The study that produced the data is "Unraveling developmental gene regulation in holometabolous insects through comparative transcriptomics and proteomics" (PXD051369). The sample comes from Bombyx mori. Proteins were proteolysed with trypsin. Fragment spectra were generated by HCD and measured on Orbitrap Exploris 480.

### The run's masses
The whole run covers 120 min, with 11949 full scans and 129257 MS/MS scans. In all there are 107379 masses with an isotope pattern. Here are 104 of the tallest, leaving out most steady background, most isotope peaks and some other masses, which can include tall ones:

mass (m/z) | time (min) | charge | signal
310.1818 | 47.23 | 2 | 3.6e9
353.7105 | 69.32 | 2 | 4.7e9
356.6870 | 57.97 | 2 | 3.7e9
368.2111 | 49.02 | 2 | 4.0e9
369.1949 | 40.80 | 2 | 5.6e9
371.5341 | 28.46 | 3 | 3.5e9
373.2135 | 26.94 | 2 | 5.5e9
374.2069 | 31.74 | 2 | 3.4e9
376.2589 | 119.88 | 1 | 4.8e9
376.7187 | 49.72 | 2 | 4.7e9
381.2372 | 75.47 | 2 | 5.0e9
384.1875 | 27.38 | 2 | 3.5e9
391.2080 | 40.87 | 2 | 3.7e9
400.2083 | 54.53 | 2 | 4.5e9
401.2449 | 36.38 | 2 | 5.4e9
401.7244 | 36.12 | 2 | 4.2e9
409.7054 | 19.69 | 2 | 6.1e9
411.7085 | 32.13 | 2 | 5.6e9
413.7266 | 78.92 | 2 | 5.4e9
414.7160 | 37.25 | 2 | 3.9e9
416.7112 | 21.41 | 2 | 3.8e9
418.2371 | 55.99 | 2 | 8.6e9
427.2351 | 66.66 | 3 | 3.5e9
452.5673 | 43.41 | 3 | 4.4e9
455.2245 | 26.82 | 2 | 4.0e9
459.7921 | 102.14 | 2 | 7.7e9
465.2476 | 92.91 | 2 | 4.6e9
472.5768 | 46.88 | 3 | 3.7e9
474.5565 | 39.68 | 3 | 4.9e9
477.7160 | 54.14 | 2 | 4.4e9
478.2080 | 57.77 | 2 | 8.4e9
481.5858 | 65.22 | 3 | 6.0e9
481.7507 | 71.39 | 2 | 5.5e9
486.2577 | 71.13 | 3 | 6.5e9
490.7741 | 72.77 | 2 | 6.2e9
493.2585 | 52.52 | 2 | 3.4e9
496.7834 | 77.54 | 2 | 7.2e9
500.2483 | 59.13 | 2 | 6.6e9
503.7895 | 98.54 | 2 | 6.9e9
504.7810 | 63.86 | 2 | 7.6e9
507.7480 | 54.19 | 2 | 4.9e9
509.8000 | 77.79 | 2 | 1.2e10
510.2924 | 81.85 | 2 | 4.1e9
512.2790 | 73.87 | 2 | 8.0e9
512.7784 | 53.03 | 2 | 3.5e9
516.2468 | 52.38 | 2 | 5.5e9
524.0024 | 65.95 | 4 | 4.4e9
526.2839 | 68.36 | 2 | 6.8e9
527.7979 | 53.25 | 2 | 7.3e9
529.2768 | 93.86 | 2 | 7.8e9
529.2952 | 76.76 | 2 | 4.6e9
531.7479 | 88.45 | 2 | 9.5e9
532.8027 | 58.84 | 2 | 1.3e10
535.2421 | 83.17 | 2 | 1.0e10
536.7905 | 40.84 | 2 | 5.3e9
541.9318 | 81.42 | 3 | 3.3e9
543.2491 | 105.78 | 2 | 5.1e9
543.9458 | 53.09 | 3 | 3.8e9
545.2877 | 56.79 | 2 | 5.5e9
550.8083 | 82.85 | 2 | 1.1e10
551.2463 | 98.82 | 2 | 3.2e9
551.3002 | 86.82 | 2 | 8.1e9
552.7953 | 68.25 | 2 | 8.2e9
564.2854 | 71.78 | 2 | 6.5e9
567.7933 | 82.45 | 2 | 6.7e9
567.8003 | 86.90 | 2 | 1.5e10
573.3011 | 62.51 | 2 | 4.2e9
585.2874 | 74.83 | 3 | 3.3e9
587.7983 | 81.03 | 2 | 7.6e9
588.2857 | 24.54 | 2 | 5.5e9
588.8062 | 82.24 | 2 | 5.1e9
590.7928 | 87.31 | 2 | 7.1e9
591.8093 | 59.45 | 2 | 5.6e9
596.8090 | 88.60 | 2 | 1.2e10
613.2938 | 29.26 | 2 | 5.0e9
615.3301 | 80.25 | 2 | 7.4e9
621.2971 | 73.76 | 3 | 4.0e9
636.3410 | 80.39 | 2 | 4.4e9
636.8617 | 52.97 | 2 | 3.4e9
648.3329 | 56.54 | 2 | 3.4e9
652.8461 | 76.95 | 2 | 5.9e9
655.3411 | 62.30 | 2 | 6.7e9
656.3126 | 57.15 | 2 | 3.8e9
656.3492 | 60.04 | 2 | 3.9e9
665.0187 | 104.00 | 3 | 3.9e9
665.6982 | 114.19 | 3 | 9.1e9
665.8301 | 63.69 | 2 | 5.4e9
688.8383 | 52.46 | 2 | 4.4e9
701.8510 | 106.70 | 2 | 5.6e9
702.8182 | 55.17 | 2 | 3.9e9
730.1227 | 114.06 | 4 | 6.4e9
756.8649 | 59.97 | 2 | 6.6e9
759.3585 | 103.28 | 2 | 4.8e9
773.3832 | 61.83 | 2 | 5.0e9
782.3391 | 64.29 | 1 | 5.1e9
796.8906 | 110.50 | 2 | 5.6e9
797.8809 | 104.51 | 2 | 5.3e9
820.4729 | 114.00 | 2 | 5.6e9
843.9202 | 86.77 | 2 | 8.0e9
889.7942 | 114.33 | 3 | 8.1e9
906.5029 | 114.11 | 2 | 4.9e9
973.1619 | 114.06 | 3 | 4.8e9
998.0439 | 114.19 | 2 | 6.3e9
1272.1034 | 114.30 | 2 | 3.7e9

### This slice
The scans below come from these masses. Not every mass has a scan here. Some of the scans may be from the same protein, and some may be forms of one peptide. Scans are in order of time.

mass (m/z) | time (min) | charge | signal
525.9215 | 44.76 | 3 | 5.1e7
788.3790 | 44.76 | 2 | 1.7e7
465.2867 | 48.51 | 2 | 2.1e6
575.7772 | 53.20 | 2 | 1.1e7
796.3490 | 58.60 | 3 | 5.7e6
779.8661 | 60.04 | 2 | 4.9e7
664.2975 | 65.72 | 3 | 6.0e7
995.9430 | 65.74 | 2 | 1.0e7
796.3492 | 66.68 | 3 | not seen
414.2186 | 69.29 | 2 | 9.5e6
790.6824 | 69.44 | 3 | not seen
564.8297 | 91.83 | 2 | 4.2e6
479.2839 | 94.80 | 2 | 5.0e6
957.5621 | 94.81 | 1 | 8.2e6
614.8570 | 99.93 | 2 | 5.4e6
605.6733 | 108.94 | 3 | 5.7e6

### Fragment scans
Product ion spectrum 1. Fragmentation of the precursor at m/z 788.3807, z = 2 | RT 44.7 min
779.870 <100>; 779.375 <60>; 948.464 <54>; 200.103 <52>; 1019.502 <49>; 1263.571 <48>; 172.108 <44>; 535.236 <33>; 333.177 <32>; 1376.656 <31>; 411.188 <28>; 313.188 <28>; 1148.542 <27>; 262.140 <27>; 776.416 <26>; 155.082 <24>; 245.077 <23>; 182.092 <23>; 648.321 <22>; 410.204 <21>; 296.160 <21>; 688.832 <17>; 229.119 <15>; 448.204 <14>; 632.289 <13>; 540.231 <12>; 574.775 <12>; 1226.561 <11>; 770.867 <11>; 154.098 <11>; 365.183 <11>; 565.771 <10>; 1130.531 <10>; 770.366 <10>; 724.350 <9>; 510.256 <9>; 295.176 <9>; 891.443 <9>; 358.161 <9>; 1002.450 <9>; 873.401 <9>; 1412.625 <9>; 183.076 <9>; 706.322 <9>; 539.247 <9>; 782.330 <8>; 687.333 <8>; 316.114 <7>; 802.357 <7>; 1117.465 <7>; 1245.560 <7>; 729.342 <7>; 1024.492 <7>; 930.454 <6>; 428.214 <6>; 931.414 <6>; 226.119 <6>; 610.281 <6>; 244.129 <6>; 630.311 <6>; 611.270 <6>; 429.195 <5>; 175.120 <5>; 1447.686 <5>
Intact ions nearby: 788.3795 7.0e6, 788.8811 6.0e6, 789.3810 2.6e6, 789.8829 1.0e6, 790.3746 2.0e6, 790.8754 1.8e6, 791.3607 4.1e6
Assignments:
y2 +DK	262.140
y3 +A	333.177
y4 +D	448.204
y5 +S	535.236
y6 +L	648.321
y7 +K	776.416
y8 +D	891.443
y9 +G	948.464
y10 +A	1019.502
y10++	510.256
y11 +E	1148.542
y11++	574.775
y12 +D	1263.571
y12++	632.289
y13 +L	1376.656
y13++	688.832
y14 +A	1447.686
y14++	724.350
b2 +QA	200.103
b3 +L	313.188
b4 +D	428.214
y2-H2O	244.129
y6-H2O	630.311
y9-H2O	930.454
y11-H2O	1130.531
y11-H2O++	565.771
y12-H2O	1245.560
b2-H2O	182.092
b2-NH3	183.076
b3-H2O	295.176
b3-NH3	296.160
b4-H2O	410.204
b4-NH3	411.188
b5-H2O	539.247
b5-NH3	540.231
b6-H2O	610.281
b6-NH3	611.270
b8-H2O	782.330
b10-NH3	1024.492
b12-NH3	1226.561
b14-NH3	1412.625
b14-H2O++	706.322
a2	172.108
p-H2O++	779.375
p-NH3++	779.870
int. LD	229.119
int. DE	245.077
int. DEA	316.114
int. LDE	358.161
int. ALDE	429.195
Call: QALDEAGDKLSDADK
Chance of being right: 0.99
Other contenders: none

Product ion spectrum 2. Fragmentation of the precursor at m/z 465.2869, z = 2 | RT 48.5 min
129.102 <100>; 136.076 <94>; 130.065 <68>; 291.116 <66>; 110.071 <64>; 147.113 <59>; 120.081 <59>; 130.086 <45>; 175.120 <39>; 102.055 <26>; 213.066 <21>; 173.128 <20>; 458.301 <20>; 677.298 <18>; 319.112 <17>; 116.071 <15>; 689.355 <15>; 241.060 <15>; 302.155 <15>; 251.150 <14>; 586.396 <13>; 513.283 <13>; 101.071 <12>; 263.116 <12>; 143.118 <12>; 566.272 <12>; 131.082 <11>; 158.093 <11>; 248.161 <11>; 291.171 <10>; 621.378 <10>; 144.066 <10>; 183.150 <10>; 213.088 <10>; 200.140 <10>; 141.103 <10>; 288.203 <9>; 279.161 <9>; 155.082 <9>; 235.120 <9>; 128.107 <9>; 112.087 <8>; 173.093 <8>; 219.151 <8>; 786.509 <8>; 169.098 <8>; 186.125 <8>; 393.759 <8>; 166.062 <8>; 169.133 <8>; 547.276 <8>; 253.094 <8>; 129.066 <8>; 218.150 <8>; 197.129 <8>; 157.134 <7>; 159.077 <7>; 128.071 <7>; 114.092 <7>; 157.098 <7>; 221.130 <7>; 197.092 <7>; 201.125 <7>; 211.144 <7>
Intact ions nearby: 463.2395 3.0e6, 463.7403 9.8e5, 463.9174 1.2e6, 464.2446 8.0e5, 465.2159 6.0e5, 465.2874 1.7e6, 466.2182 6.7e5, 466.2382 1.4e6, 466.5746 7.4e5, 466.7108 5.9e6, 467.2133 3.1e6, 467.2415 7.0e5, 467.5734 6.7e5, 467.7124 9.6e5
Assignments:
y1 +K	147.113
y2 +T	248.161
y4 +PI	458.301
y5 +K	586.396
y7 +SI	786.509
y7++	393.759
b1 +[+42.0106]-T	144.066
y1-H2O	129.102
y1-NH3	130.086
b2-H2O	213.088
a1	116.071
Call: [+42.0106]-TSIKPITK
Chance of being right: 0.99
Other contenders: none

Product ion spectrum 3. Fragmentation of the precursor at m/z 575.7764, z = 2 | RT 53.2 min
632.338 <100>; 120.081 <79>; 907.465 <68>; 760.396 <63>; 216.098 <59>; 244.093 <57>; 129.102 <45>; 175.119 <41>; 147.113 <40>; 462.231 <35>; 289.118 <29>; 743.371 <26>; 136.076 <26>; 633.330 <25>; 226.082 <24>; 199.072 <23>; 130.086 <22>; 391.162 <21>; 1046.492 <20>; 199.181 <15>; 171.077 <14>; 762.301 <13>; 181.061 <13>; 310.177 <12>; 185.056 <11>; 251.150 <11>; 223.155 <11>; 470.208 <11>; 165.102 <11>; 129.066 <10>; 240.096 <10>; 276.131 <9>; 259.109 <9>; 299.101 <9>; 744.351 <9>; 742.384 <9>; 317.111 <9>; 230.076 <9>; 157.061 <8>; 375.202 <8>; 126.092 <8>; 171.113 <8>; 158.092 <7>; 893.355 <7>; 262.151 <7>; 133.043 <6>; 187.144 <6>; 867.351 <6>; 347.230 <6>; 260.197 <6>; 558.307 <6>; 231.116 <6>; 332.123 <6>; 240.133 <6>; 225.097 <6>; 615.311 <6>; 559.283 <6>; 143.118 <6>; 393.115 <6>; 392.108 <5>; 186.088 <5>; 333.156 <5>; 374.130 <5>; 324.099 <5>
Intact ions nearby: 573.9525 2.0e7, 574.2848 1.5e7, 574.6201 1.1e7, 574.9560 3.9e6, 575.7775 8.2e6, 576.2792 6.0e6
Assignments:
y1 +R	175.119
y3 +AE	375.202
y4 +S	462.231
y6 +GL	632.338
y7 +Q	760.396
y8 +F	907.465
b2 +NE	244.093
b3 +F	391.162
y1-NH3	158.092
y6-NH3	615.311
y7-H2O	742.384
y7-NH3	743.371
b2-H2O	226.082
a2	216.098
int. GL-CO	143.118
int. GL	171.113
int. QG	186.088
int. FQG	333.156
imm F	120.081
Call: NEFQGLSAER
Chance of being right: 0.99
Other contenders: none

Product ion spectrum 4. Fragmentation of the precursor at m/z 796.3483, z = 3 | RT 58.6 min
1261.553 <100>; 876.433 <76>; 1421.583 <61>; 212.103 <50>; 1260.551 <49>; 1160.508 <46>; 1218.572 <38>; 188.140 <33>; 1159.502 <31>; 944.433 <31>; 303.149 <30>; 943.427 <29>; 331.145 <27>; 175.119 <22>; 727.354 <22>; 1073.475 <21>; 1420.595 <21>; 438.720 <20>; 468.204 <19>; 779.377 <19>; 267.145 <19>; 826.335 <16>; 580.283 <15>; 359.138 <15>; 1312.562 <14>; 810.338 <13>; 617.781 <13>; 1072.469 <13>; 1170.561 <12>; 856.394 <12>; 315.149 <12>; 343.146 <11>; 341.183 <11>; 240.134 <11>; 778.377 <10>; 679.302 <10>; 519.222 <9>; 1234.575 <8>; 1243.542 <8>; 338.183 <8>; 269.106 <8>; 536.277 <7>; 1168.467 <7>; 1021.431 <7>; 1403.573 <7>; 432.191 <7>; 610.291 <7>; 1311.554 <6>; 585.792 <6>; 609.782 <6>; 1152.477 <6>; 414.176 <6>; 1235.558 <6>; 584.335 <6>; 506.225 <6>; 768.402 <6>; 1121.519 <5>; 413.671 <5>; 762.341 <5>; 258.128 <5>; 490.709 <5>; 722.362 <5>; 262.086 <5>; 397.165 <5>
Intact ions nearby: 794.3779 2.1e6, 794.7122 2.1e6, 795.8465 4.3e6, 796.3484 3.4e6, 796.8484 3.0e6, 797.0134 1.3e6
Assignments:
y1 +R	175.119
y6	722.362
y7 +G	779.377
y8 +P	876.433
y8++	438.720
y11 +GGM	1121.519
y12 +P	1218.572
b2 +MH	269.106
b4 +GA	397.165
b5 +A	468.204
b8 +PGG	679.302
b9 +M[+15.9949]	826.335
b9++	413.671
b11++ +PG	490.709
b12++ +G	519.222
b13 +M	1168.467
b8-H2O++	331.145
b9-CH4SO	762.341
int. PGG	212.103
int. AAP	240.134
int. GGM[+15.9949]	262.086
int. PGGM	343.146
int. PGGM[+15.9949]	359.138
b9++ iso1	414.176
Call: MHGAAPGGM[+15.9949]PGGMPGGMPGGYQQAR isolated at M+1
Chance of being right: 0.85
Other contenders: MHGAAPGGMP[+15.9949]GGMPGGMPGGYQQAR isolated at M+1 (0.05)
The fragments leave the site open.

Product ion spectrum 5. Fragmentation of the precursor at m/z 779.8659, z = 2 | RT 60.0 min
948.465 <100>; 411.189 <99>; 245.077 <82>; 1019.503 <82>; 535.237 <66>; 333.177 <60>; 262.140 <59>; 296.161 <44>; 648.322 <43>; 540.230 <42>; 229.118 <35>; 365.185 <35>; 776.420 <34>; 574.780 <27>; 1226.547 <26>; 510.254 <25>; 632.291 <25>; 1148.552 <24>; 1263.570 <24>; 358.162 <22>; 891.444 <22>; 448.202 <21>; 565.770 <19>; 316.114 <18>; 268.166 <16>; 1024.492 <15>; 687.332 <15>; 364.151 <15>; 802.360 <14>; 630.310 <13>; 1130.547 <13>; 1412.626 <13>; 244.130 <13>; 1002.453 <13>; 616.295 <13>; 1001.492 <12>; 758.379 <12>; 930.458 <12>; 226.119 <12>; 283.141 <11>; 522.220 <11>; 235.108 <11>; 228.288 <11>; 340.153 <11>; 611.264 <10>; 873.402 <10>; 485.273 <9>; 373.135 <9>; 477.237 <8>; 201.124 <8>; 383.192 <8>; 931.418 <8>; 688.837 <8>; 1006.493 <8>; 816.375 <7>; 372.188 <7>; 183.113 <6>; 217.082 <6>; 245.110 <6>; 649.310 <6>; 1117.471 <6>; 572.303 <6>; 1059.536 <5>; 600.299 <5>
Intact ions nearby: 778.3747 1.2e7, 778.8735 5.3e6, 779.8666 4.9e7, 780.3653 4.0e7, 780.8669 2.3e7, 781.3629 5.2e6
Relative to scan 1, this peptide measures about 17.03 Da lighter. Shared peaks include scan 1's y9, y10, y10++, y11, y11++, y12, y12++ and y13++. Shifted by that mass: that scan's b3 to 296.161, b4 to 411.189.
Assignments:
y2 +DK	262.140
y3 +A	333.177
y4 +D	448.202
y5 +S	535.237
y6 +L	648.322
y7 +K	776.420
y8 +D	891.444
y9 +G	948.465
y10 +A	1019.503
y10++	510.254
y11 +E	1148.552
y11++	574.780
y12 +D	1263.570
y12++	632.291
y13++ +L	688.837
b3 +[-17.0265]-QAL	296.161
b4 +D	411.189
b5 +E	540.230
b6 +A	611.264
b10	1024.492
b12 +SD	1226.547
b13++ +A	649.310
b14 +D	1412.626
y2-H2O	244.130
y2-NH3	245.110
y6-H2O	630.310
y9-H2O	930.458
y10-H2O	1001.492
y11-H2O	1130.547
y11-H2O++	565.770
b5-H2O	522.220
b10-H2O	1006.493
a3	268.166
a4	383.192
int. LS-H2O	183.113
int. LS	201.124
int. DE-CO	217.082
int. LD	229.118
int. DE	245.077
int. DEA	316.114
int. LDE-H2O	340.153
int. LDE	358.162
int. AGDK	372.188
int. DEAG	373.135
Call: [-17.0265]-QALDEAGDKLSDADK
Chance of being right: 0.99
Other contenders: none

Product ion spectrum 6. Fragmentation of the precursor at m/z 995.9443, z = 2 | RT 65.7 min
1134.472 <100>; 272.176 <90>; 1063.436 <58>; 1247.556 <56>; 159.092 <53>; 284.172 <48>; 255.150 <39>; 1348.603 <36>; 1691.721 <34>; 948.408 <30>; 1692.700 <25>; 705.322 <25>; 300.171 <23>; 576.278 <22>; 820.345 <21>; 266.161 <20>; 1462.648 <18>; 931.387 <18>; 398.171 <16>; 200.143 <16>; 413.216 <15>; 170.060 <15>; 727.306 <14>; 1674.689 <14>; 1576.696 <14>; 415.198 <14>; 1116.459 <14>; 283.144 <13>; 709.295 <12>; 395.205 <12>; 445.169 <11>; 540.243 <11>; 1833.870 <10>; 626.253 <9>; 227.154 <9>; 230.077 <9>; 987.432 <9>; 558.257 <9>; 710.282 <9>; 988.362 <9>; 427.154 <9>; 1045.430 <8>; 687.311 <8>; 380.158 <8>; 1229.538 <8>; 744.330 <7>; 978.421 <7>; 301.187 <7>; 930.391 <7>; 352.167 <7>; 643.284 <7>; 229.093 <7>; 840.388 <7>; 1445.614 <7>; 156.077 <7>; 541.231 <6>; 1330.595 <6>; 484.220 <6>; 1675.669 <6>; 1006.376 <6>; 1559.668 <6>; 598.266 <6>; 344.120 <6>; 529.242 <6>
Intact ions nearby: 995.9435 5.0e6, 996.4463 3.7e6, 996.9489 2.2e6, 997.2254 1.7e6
Assignments:
y2 +HK	284.172
y3 +E	413.216
y4 +Y	576.278
y5 +E	705.322
y6 +D	820.345
y7 +Q	948.408
y8 +D	1063.436
y9 +A	1134.472
y10 +L	1247.556
y11 +T	1348.603
y12 +N	1462.648
y13 +N	1576.696
y14 +D	1691.721
b2 +WL	300.171
b3 +D	415.198
b4 +N	529.242
b5 +N	643.284
b6 +T	744.330
y2-H2O	266.161
y3-H2O	395.205
y5-H2O	687.311
y7-H2O	930.391
y7-NH3	931.387
y8-H2O	1045.430
y9-H2O	1116.459
y10-H2O	1229.538
y11-H2O	1330.595
y12-NH3	1445.614
y13-NH3	1559.668
y14-NH3	1674.689
b5-NH3	626.253
b6-NH3	727.306
b7-NH3	840.388
a2	272.176
p-NH3++	987.432
int. NN	229.093
int. DN	230.077
int. DNN	344.120
int. DNNT	445.169
imm W	159.092
Call: WLDNNTLADQDEYEHK
Chance of being right: 0.99
Other contenders: none

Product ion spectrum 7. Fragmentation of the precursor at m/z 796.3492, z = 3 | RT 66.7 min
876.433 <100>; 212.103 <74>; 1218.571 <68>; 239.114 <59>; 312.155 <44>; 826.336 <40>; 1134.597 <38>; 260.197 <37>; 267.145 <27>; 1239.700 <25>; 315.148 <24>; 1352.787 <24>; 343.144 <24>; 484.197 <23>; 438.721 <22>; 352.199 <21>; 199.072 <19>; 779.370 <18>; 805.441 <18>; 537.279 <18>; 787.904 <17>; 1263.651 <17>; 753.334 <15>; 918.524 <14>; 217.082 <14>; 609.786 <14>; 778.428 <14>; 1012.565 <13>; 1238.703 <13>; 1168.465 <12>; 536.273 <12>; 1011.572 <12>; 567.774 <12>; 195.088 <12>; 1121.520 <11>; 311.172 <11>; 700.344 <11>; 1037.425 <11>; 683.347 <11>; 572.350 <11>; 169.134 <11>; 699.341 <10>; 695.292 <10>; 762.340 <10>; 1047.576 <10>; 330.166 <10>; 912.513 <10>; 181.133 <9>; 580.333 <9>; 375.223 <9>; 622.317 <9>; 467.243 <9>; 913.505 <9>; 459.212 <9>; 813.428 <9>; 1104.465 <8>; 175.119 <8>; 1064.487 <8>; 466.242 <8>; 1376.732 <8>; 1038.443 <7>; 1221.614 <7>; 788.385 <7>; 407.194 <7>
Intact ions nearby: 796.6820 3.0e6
Assignments:
y1 +R	175.119
y7	779.370
y8 +P	876.433
y8++	438.721
y10 +GM	1064.487
y11 +G	1121.520
y12 +P	1218.571
y12++	609.786
b5	484.197
b8 +PGG	695.292
b9 +M	826.336
b12 +PGG	1037.425
b13 +M	1168.465
y7-NH3	762.340
b13-CH4SO	1104.465
int. PGG	212.103
int. PGGM	343.144
Call: M[+15.9949]HGAAPGGMPGGMPGGMPGGYQQAR isolated at M+1
Chance of being right: 0.75
Other contenders: MH[+15.9949]GAAPGGMPGGMPGGMPGGYQQAR isolated at M+1 (0.15); something unlisted (0.10)
The fragments leave the site open.

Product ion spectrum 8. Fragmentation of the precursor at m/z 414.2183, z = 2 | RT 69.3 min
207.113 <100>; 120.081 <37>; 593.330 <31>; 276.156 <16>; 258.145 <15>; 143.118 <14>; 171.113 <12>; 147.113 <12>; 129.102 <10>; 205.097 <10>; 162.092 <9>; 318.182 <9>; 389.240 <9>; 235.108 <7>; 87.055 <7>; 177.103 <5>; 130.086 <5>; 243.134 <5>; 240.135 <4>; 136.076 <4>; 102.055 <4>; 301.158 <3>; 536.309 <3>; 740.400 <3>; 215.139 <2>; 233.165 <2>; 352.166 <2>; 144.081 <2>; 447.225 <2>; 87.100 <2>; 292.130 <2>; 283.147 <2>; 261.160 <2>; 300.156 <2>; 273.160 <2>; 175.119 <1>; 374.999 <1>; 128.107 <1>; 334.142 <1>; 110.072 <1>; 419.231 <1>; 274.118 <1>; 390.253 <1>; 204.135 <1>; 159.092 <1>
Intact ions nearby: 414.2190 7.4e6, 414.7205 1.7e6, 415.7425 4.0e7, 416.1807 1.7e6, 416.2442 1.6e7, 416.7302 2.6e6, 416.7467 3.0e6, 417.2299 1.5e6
Assignments:
y1 +K	147.113
y2 +E	276.156
y3 +I	389.240
y4 +F	536.309
y5 +G	593.330
y6 +F	740.400
b2 +SF	235.108
b3 +G	292.130
y1-H2O	129.102
y1-NH3	130.086
y2-H2O	258.145
b3-H2O	274.118
a2	207.113
int. FG-CO	177.103
int. FG	205.097
int. IE-CO	215.139
int. FI-CO	233.165
int. IE	243.134
int. FI	261.160
int. GFI	318.182
int. FGF	352.166
int. GFIE	447.225
imm E	102.055
imm F	120.081
Call: SFGFIEK
Chance of being right: 0.99
Other contenders: none

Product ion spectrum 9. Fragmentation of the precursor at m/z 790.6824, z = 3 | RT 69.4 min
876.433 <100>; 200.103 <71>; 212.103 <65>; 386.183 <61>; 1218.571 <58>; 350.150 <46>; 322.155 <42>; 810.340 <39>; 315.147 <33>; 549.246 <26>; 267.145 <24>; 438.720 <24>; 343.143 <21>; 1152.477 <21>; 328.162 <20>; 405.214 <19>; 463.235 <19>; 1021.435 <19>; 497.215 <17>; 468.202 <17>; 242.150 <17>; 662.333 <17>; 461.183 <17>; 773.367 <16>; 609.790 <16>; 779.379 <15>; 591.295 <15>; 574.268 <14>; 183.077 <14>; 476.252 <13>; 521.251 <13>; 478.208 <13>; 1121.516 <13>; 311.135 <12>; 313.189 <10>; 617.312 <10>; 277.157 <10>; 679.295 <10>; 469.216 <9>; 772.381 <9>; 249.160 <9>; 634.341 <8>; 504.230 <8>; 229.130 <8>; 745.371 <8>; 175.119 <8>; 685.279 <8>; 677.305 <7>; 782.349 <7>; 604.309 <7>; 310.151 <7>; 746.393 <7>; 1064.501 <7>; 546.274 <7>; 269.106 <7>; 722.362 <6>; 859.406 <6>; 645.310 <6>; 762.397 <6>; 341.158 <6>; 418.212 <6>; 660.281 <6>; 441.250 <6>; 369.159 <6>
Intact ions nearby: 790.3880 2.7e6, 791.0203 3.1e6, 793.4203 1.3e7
Assignments:
y1 +R	175.119
y6	722.362
y7 +G	779.379
y8 +P	876.433
y8++	438.720
y10 +GM	1064.501
y11 +G	1121.516
y12 +P	1218.571
y12++	609.790
b2 +MH	269.106
b5 +GAA	468.202
b8 +PGG	679.295
b9 +M	810.340
b12 +PGG	1021.435
b13 +M	1152.477
y2-NH3	229.130
y8-NH3	859.406
a9	782.349
int. GAA	200.103
int. PGG	212.103
int. QQA	328.162
int. PGGM	343.143
int. PGGMPG	497.215
Call: MHGAAPGGMPGGMPGGMPGGYQQAR
Chance of being right: 0.99
Other contenders: none

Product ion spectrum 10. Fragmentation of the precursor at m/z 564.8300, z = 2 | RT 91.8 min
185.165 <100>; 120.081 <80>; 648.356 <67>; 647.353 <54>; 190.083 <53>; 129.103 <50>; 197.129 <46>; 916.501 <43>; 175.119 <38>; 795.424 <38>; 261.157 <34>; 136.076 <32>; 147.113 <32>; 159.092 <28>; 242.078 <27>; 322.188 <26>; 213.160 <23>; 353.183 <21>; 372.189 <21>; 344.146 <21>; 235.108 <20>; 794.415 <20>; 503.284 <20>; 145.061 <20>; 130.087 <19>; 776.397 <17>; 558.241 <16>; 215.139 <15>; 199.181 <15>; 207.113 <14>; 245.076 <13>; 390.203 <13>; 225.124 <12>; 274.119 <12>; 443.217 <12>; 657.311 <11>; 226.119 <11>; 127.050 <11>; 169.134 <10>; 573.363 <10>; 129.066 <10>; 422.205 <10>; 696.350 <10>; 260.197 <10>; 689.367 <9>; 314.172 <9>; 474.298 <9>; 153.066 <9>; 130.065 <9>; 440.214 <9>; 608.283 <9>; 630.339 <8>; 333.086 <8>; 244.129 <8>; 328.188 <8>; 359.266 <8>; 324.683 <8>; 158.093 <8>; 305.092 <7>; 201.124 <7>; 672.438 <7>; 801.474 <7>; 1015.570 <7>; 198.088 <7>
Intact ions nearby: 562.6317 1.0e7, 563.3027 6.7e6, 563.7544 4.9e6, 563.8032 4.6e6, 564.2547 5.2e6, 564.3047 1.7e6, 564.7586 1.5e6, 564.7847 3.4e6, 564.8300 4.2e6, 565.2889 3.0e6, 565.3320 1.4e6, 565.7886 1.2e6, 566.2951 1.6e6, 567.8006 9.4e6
Assignments:
y1 +K	147.113
y2 +L	260.197
y3 +V	359.266
y4 +D	474.298
y5 +V	573.363
y6 +V	672.438
y7 +E	801.474
y8 +D	916.501
y9 +V	1015.570
b2 +LV	213.160
b3 +D	328.188
y1-H2O	129.103
y1-NH3	130.087
a2	185.165
int. VVD	314.172
int. VDE	344.146
int. VDEV	443.217
Call: LVDEVVDVLK
Chance of being right: 0.99
Other contenders: none

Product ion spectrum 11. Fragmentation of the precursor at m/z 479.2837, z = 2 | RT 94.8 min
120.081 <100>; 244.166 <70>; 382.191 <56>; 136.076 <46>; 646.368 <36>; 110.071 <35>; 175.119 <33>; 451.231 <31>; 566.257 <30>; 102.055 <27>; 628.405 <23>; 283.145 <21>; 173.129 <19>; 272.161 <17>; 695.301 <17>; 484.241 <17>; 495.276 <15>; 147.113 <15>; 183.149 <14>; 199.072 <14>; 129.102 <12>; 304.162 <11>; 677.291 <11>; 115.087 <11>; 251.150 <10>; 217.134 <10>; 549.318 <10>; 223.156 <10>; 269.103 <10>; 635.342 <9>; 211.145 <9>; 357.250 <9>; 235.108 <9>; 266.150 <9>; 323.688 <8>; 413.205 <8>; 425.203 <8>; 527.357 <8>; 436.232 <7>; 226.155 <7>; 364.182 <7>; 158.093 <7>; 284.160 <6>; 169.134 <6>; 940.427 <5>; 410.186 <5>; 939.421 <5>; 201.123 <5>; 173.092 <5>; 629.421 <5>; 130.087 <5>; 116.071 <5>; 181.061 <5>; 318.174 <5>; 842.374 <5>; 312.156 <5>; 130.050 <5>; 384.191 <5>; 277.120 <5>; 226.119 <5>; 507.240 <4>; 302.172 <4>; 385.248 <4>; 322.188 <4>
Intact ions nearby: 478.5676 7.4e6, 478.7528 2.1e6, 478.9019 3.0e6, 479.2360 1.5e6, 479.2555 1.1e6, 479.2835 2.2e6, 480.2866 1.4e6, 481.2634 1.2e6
Assignments:
y1 +K	147.113
y2 +P	244.166
y3 +I	357.250
y5 +AV	527.357
y6 +T	628.405
b1 +[+42.0106]-S	130.050
y1-H2O	129.102
y1-NH3	130.087
y2-H2O	226.155
b2-H2O	199.072
b3-H2O	312.156
b4-H2O	413.205
b5-H2O	484.241
a1	102.055
a3	302.172
int. TAV	272.161
int. LTAV	385.248
Call: [+42.0106]-SSLTAVIPK
Chance of being right: 0.99
Other contenders: none
Likely also present: LMHIPFEDFER, charge 3, m/z 478.57; its peaks: y1 175.119, y2 304.162, b3 382.191, y3 451.231, b4 495.276, y4 566.257, y5 695.301, y6 842.374, y7 939.421

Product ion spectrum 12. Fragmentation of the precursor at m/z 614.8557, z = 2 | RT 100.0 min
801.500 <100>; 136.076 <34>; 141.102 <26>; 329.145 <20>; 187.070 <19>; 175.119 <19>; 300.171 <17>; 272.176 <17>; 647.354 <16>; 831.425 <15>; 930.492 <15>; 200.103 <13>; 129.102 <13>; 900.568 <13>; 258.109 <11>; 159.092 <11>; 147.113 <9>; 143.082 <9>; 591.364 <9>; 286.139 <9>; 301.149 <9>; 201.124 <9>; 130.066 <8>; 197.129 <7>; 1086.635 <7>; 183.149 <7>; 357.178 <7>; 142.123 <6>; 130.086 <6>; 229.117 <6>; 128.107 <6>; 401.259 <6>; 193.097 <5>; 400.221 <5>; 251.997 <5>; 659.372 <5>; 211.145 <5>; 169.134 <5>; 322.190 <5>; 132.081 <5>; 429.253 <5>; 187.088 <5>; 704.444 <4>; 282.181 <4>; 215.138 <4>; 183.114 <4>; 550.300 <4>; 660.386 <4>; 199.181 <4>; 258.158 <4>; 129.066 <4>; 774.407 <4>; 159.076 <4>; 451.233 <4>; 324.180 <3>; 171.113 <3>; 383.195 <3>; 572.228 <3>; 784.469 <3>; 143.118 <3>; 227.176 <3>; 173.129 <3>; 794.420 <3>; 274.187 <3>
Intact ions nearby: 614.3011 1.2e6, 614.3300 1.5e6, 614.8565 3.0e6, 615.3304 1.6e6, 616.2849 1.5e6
Assignments:
y1 +R	175.119
y2 +V	274.187
y5 +AFV	591.364
y6 +L	704.444
y7 +P	801.500
y8 +V	900.568
y10 +GE	1086.635
b2 +AA	143.082
b3 +G	200.103
b4 +E	329.145
y7-NH3	784.469
a4	301.149
int. AGE	258.109
int. PLA	282.181
int. GEV	286.139
int. AGEV	357.178
int. GEVP	383.195
int. PLAF	429.253
Call: AAGEVPLAFVVR
Chance of being right: 0.99
Other contenders: none

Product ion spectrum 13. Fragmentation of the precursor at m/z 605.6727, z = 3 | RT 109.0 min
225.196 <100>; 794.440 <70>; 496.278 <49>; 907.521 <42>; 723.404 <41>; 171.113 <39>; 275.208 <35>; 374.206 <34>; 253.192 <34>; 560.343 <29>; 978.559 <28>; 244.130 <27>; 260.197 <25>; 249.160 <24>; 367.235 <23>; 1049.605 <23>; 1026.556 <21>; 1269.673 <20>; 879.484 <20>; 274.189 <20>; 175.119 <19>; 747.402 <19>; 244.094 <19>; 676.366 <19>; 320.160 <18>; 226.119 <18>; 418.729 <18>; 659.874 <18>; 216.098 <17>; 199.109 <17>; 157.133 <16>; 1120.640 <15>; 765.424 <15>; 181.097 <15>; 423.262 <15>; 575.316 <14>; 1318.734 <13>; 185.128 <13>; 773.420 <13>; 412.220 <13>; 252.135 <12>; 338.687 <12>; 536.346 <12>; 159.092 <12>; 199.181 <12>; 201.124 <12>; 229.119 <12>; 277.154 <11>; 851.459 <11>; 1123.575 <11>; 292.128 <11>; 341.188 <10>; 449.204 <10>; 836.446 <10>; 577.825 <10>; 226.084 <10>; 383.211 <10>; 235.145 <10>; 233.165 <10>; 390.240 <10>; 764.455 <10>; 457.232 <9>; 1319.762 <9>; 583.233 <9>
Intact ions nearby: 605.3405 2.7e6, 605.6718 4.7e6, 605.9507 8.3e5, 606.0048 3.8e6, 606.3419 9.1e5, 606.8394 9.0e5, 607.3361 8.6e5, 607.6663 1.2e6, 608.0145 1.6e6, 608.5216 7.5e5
Assignments:
y2 +LK	260.197
y3 +Y	423.262
y4 +L	536.346
y6 +VE	764.455
y7 +D	879.484
y8 +F	1026.556
y9++ +K	577.825
y10 +D	1269.673
y12++ +YL	773.420
y14++ +GV	851.459
b2 +IG	171.113
Call: IGVYLDKFDVELYLK
Chance of being right: 0.99
Other contenders: none

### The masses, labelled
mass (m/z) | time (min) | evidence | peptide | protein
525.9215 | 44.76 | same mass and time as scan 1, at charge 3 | QALDEAGDKLSDADK | Heat shock protein 70B (F8UN42)
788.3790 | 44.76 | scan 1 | QALDEAGDKLSDADK | Heat shock protein 70B (F8UN42)
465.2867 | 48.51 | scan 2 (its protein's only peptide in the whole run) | [+42.0106]-TSIKPITK | Triokinase/FMN cyclase (A0A8R2R1K1) (rests on one peptide)
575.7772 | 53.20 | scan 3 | NEFQGLSAER | Dolichyl-diphosphooligosaccharide--protein glycosyltransferase subunit DAD1 (A0A8R1WHN5)
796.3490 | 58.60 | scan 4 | MHGAAPGGM[+15.9949]PGGMPGGMPGGYQQAR isolated at M+1 (site uncertain) | Heat shock protein 70B (F8UN42)
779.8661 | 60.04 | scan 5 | [-17.0265]-QALDEAGDKLSDADK | Heat shock protein 70B (F8UN42)
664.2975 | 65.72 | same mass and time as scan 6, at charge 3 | WLDNNTLADQDEYEHK | Heat shock protein 70B (F8UN42)
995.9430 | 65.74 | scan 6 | WLDNNTLADQDEYEHK | Heat shock protein 70B (F8UN42)
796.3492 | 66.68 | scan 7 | M[+15.9949]HGAAPGGMPGGMPGGMPGGYQQAR isolated at M+1 (site uncertain) | Heat shock protein 70B (F8UN42)
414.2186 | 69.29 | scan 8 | SFGFIEK | Luciferin 4-monooxygenase (A0A8R2R2D4)
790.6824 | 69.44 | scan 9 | MHGAAPGGMPGGMPGGMPGGYQQAR | Heat shock protein 70B (F8UN42)
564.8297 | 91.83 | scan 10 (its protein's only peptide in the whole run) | LVDEVVDVLK | Uncharacterized protein (A0A8R2G8Y8) (rests on one peptide)
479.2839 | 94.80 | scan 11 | [+42.0106]-SSLTAVIPK | Dolichyl-diphosphooligosaccharide--protein glycosyltransferase subunit DAD1 (A0A8R1WHN5)
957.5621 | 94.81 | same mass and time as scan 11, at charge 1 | [+42.0106]-SSLTAVIPK | Dolichyl-diphosphooligosaccharide--protein glycosyltransferase subunit DAD1 (A0A8R1WHN5)
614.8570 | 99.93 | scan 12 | AAGEVPLAFVVR | Luciferin 4-monooxygenase (A0A8R2R2D4)
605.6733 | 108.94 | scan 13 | IGVYLDKFDVELYLK | Luciferin 4-monooxygenase (A0A8R2R2D4)

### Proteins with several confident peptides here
- Scans 1, 4, 5, 6, 7 and 9: 3 peptides of Heat shock protein 70B (F8UN42). These scans cover residues 549-563, 576-591 and 606-630 of its 640 residues.
- Scans 3 and 11: 2 peptides of Dolichyl-diphosphooligosaccharide--protein glycosyltransferase subunit DAD1 (101737303, A0A8R1WHN5). These scans cover residues 2-10 and 82-91 of its 112 residues.
- Scans 8, 12 and 13: 3 peptides of Luciferin 4-monooxygenase (101735849, A0A8R2R2D4). These scans cover residues 139-145, 252-266 and 467-478 of its 537 residues.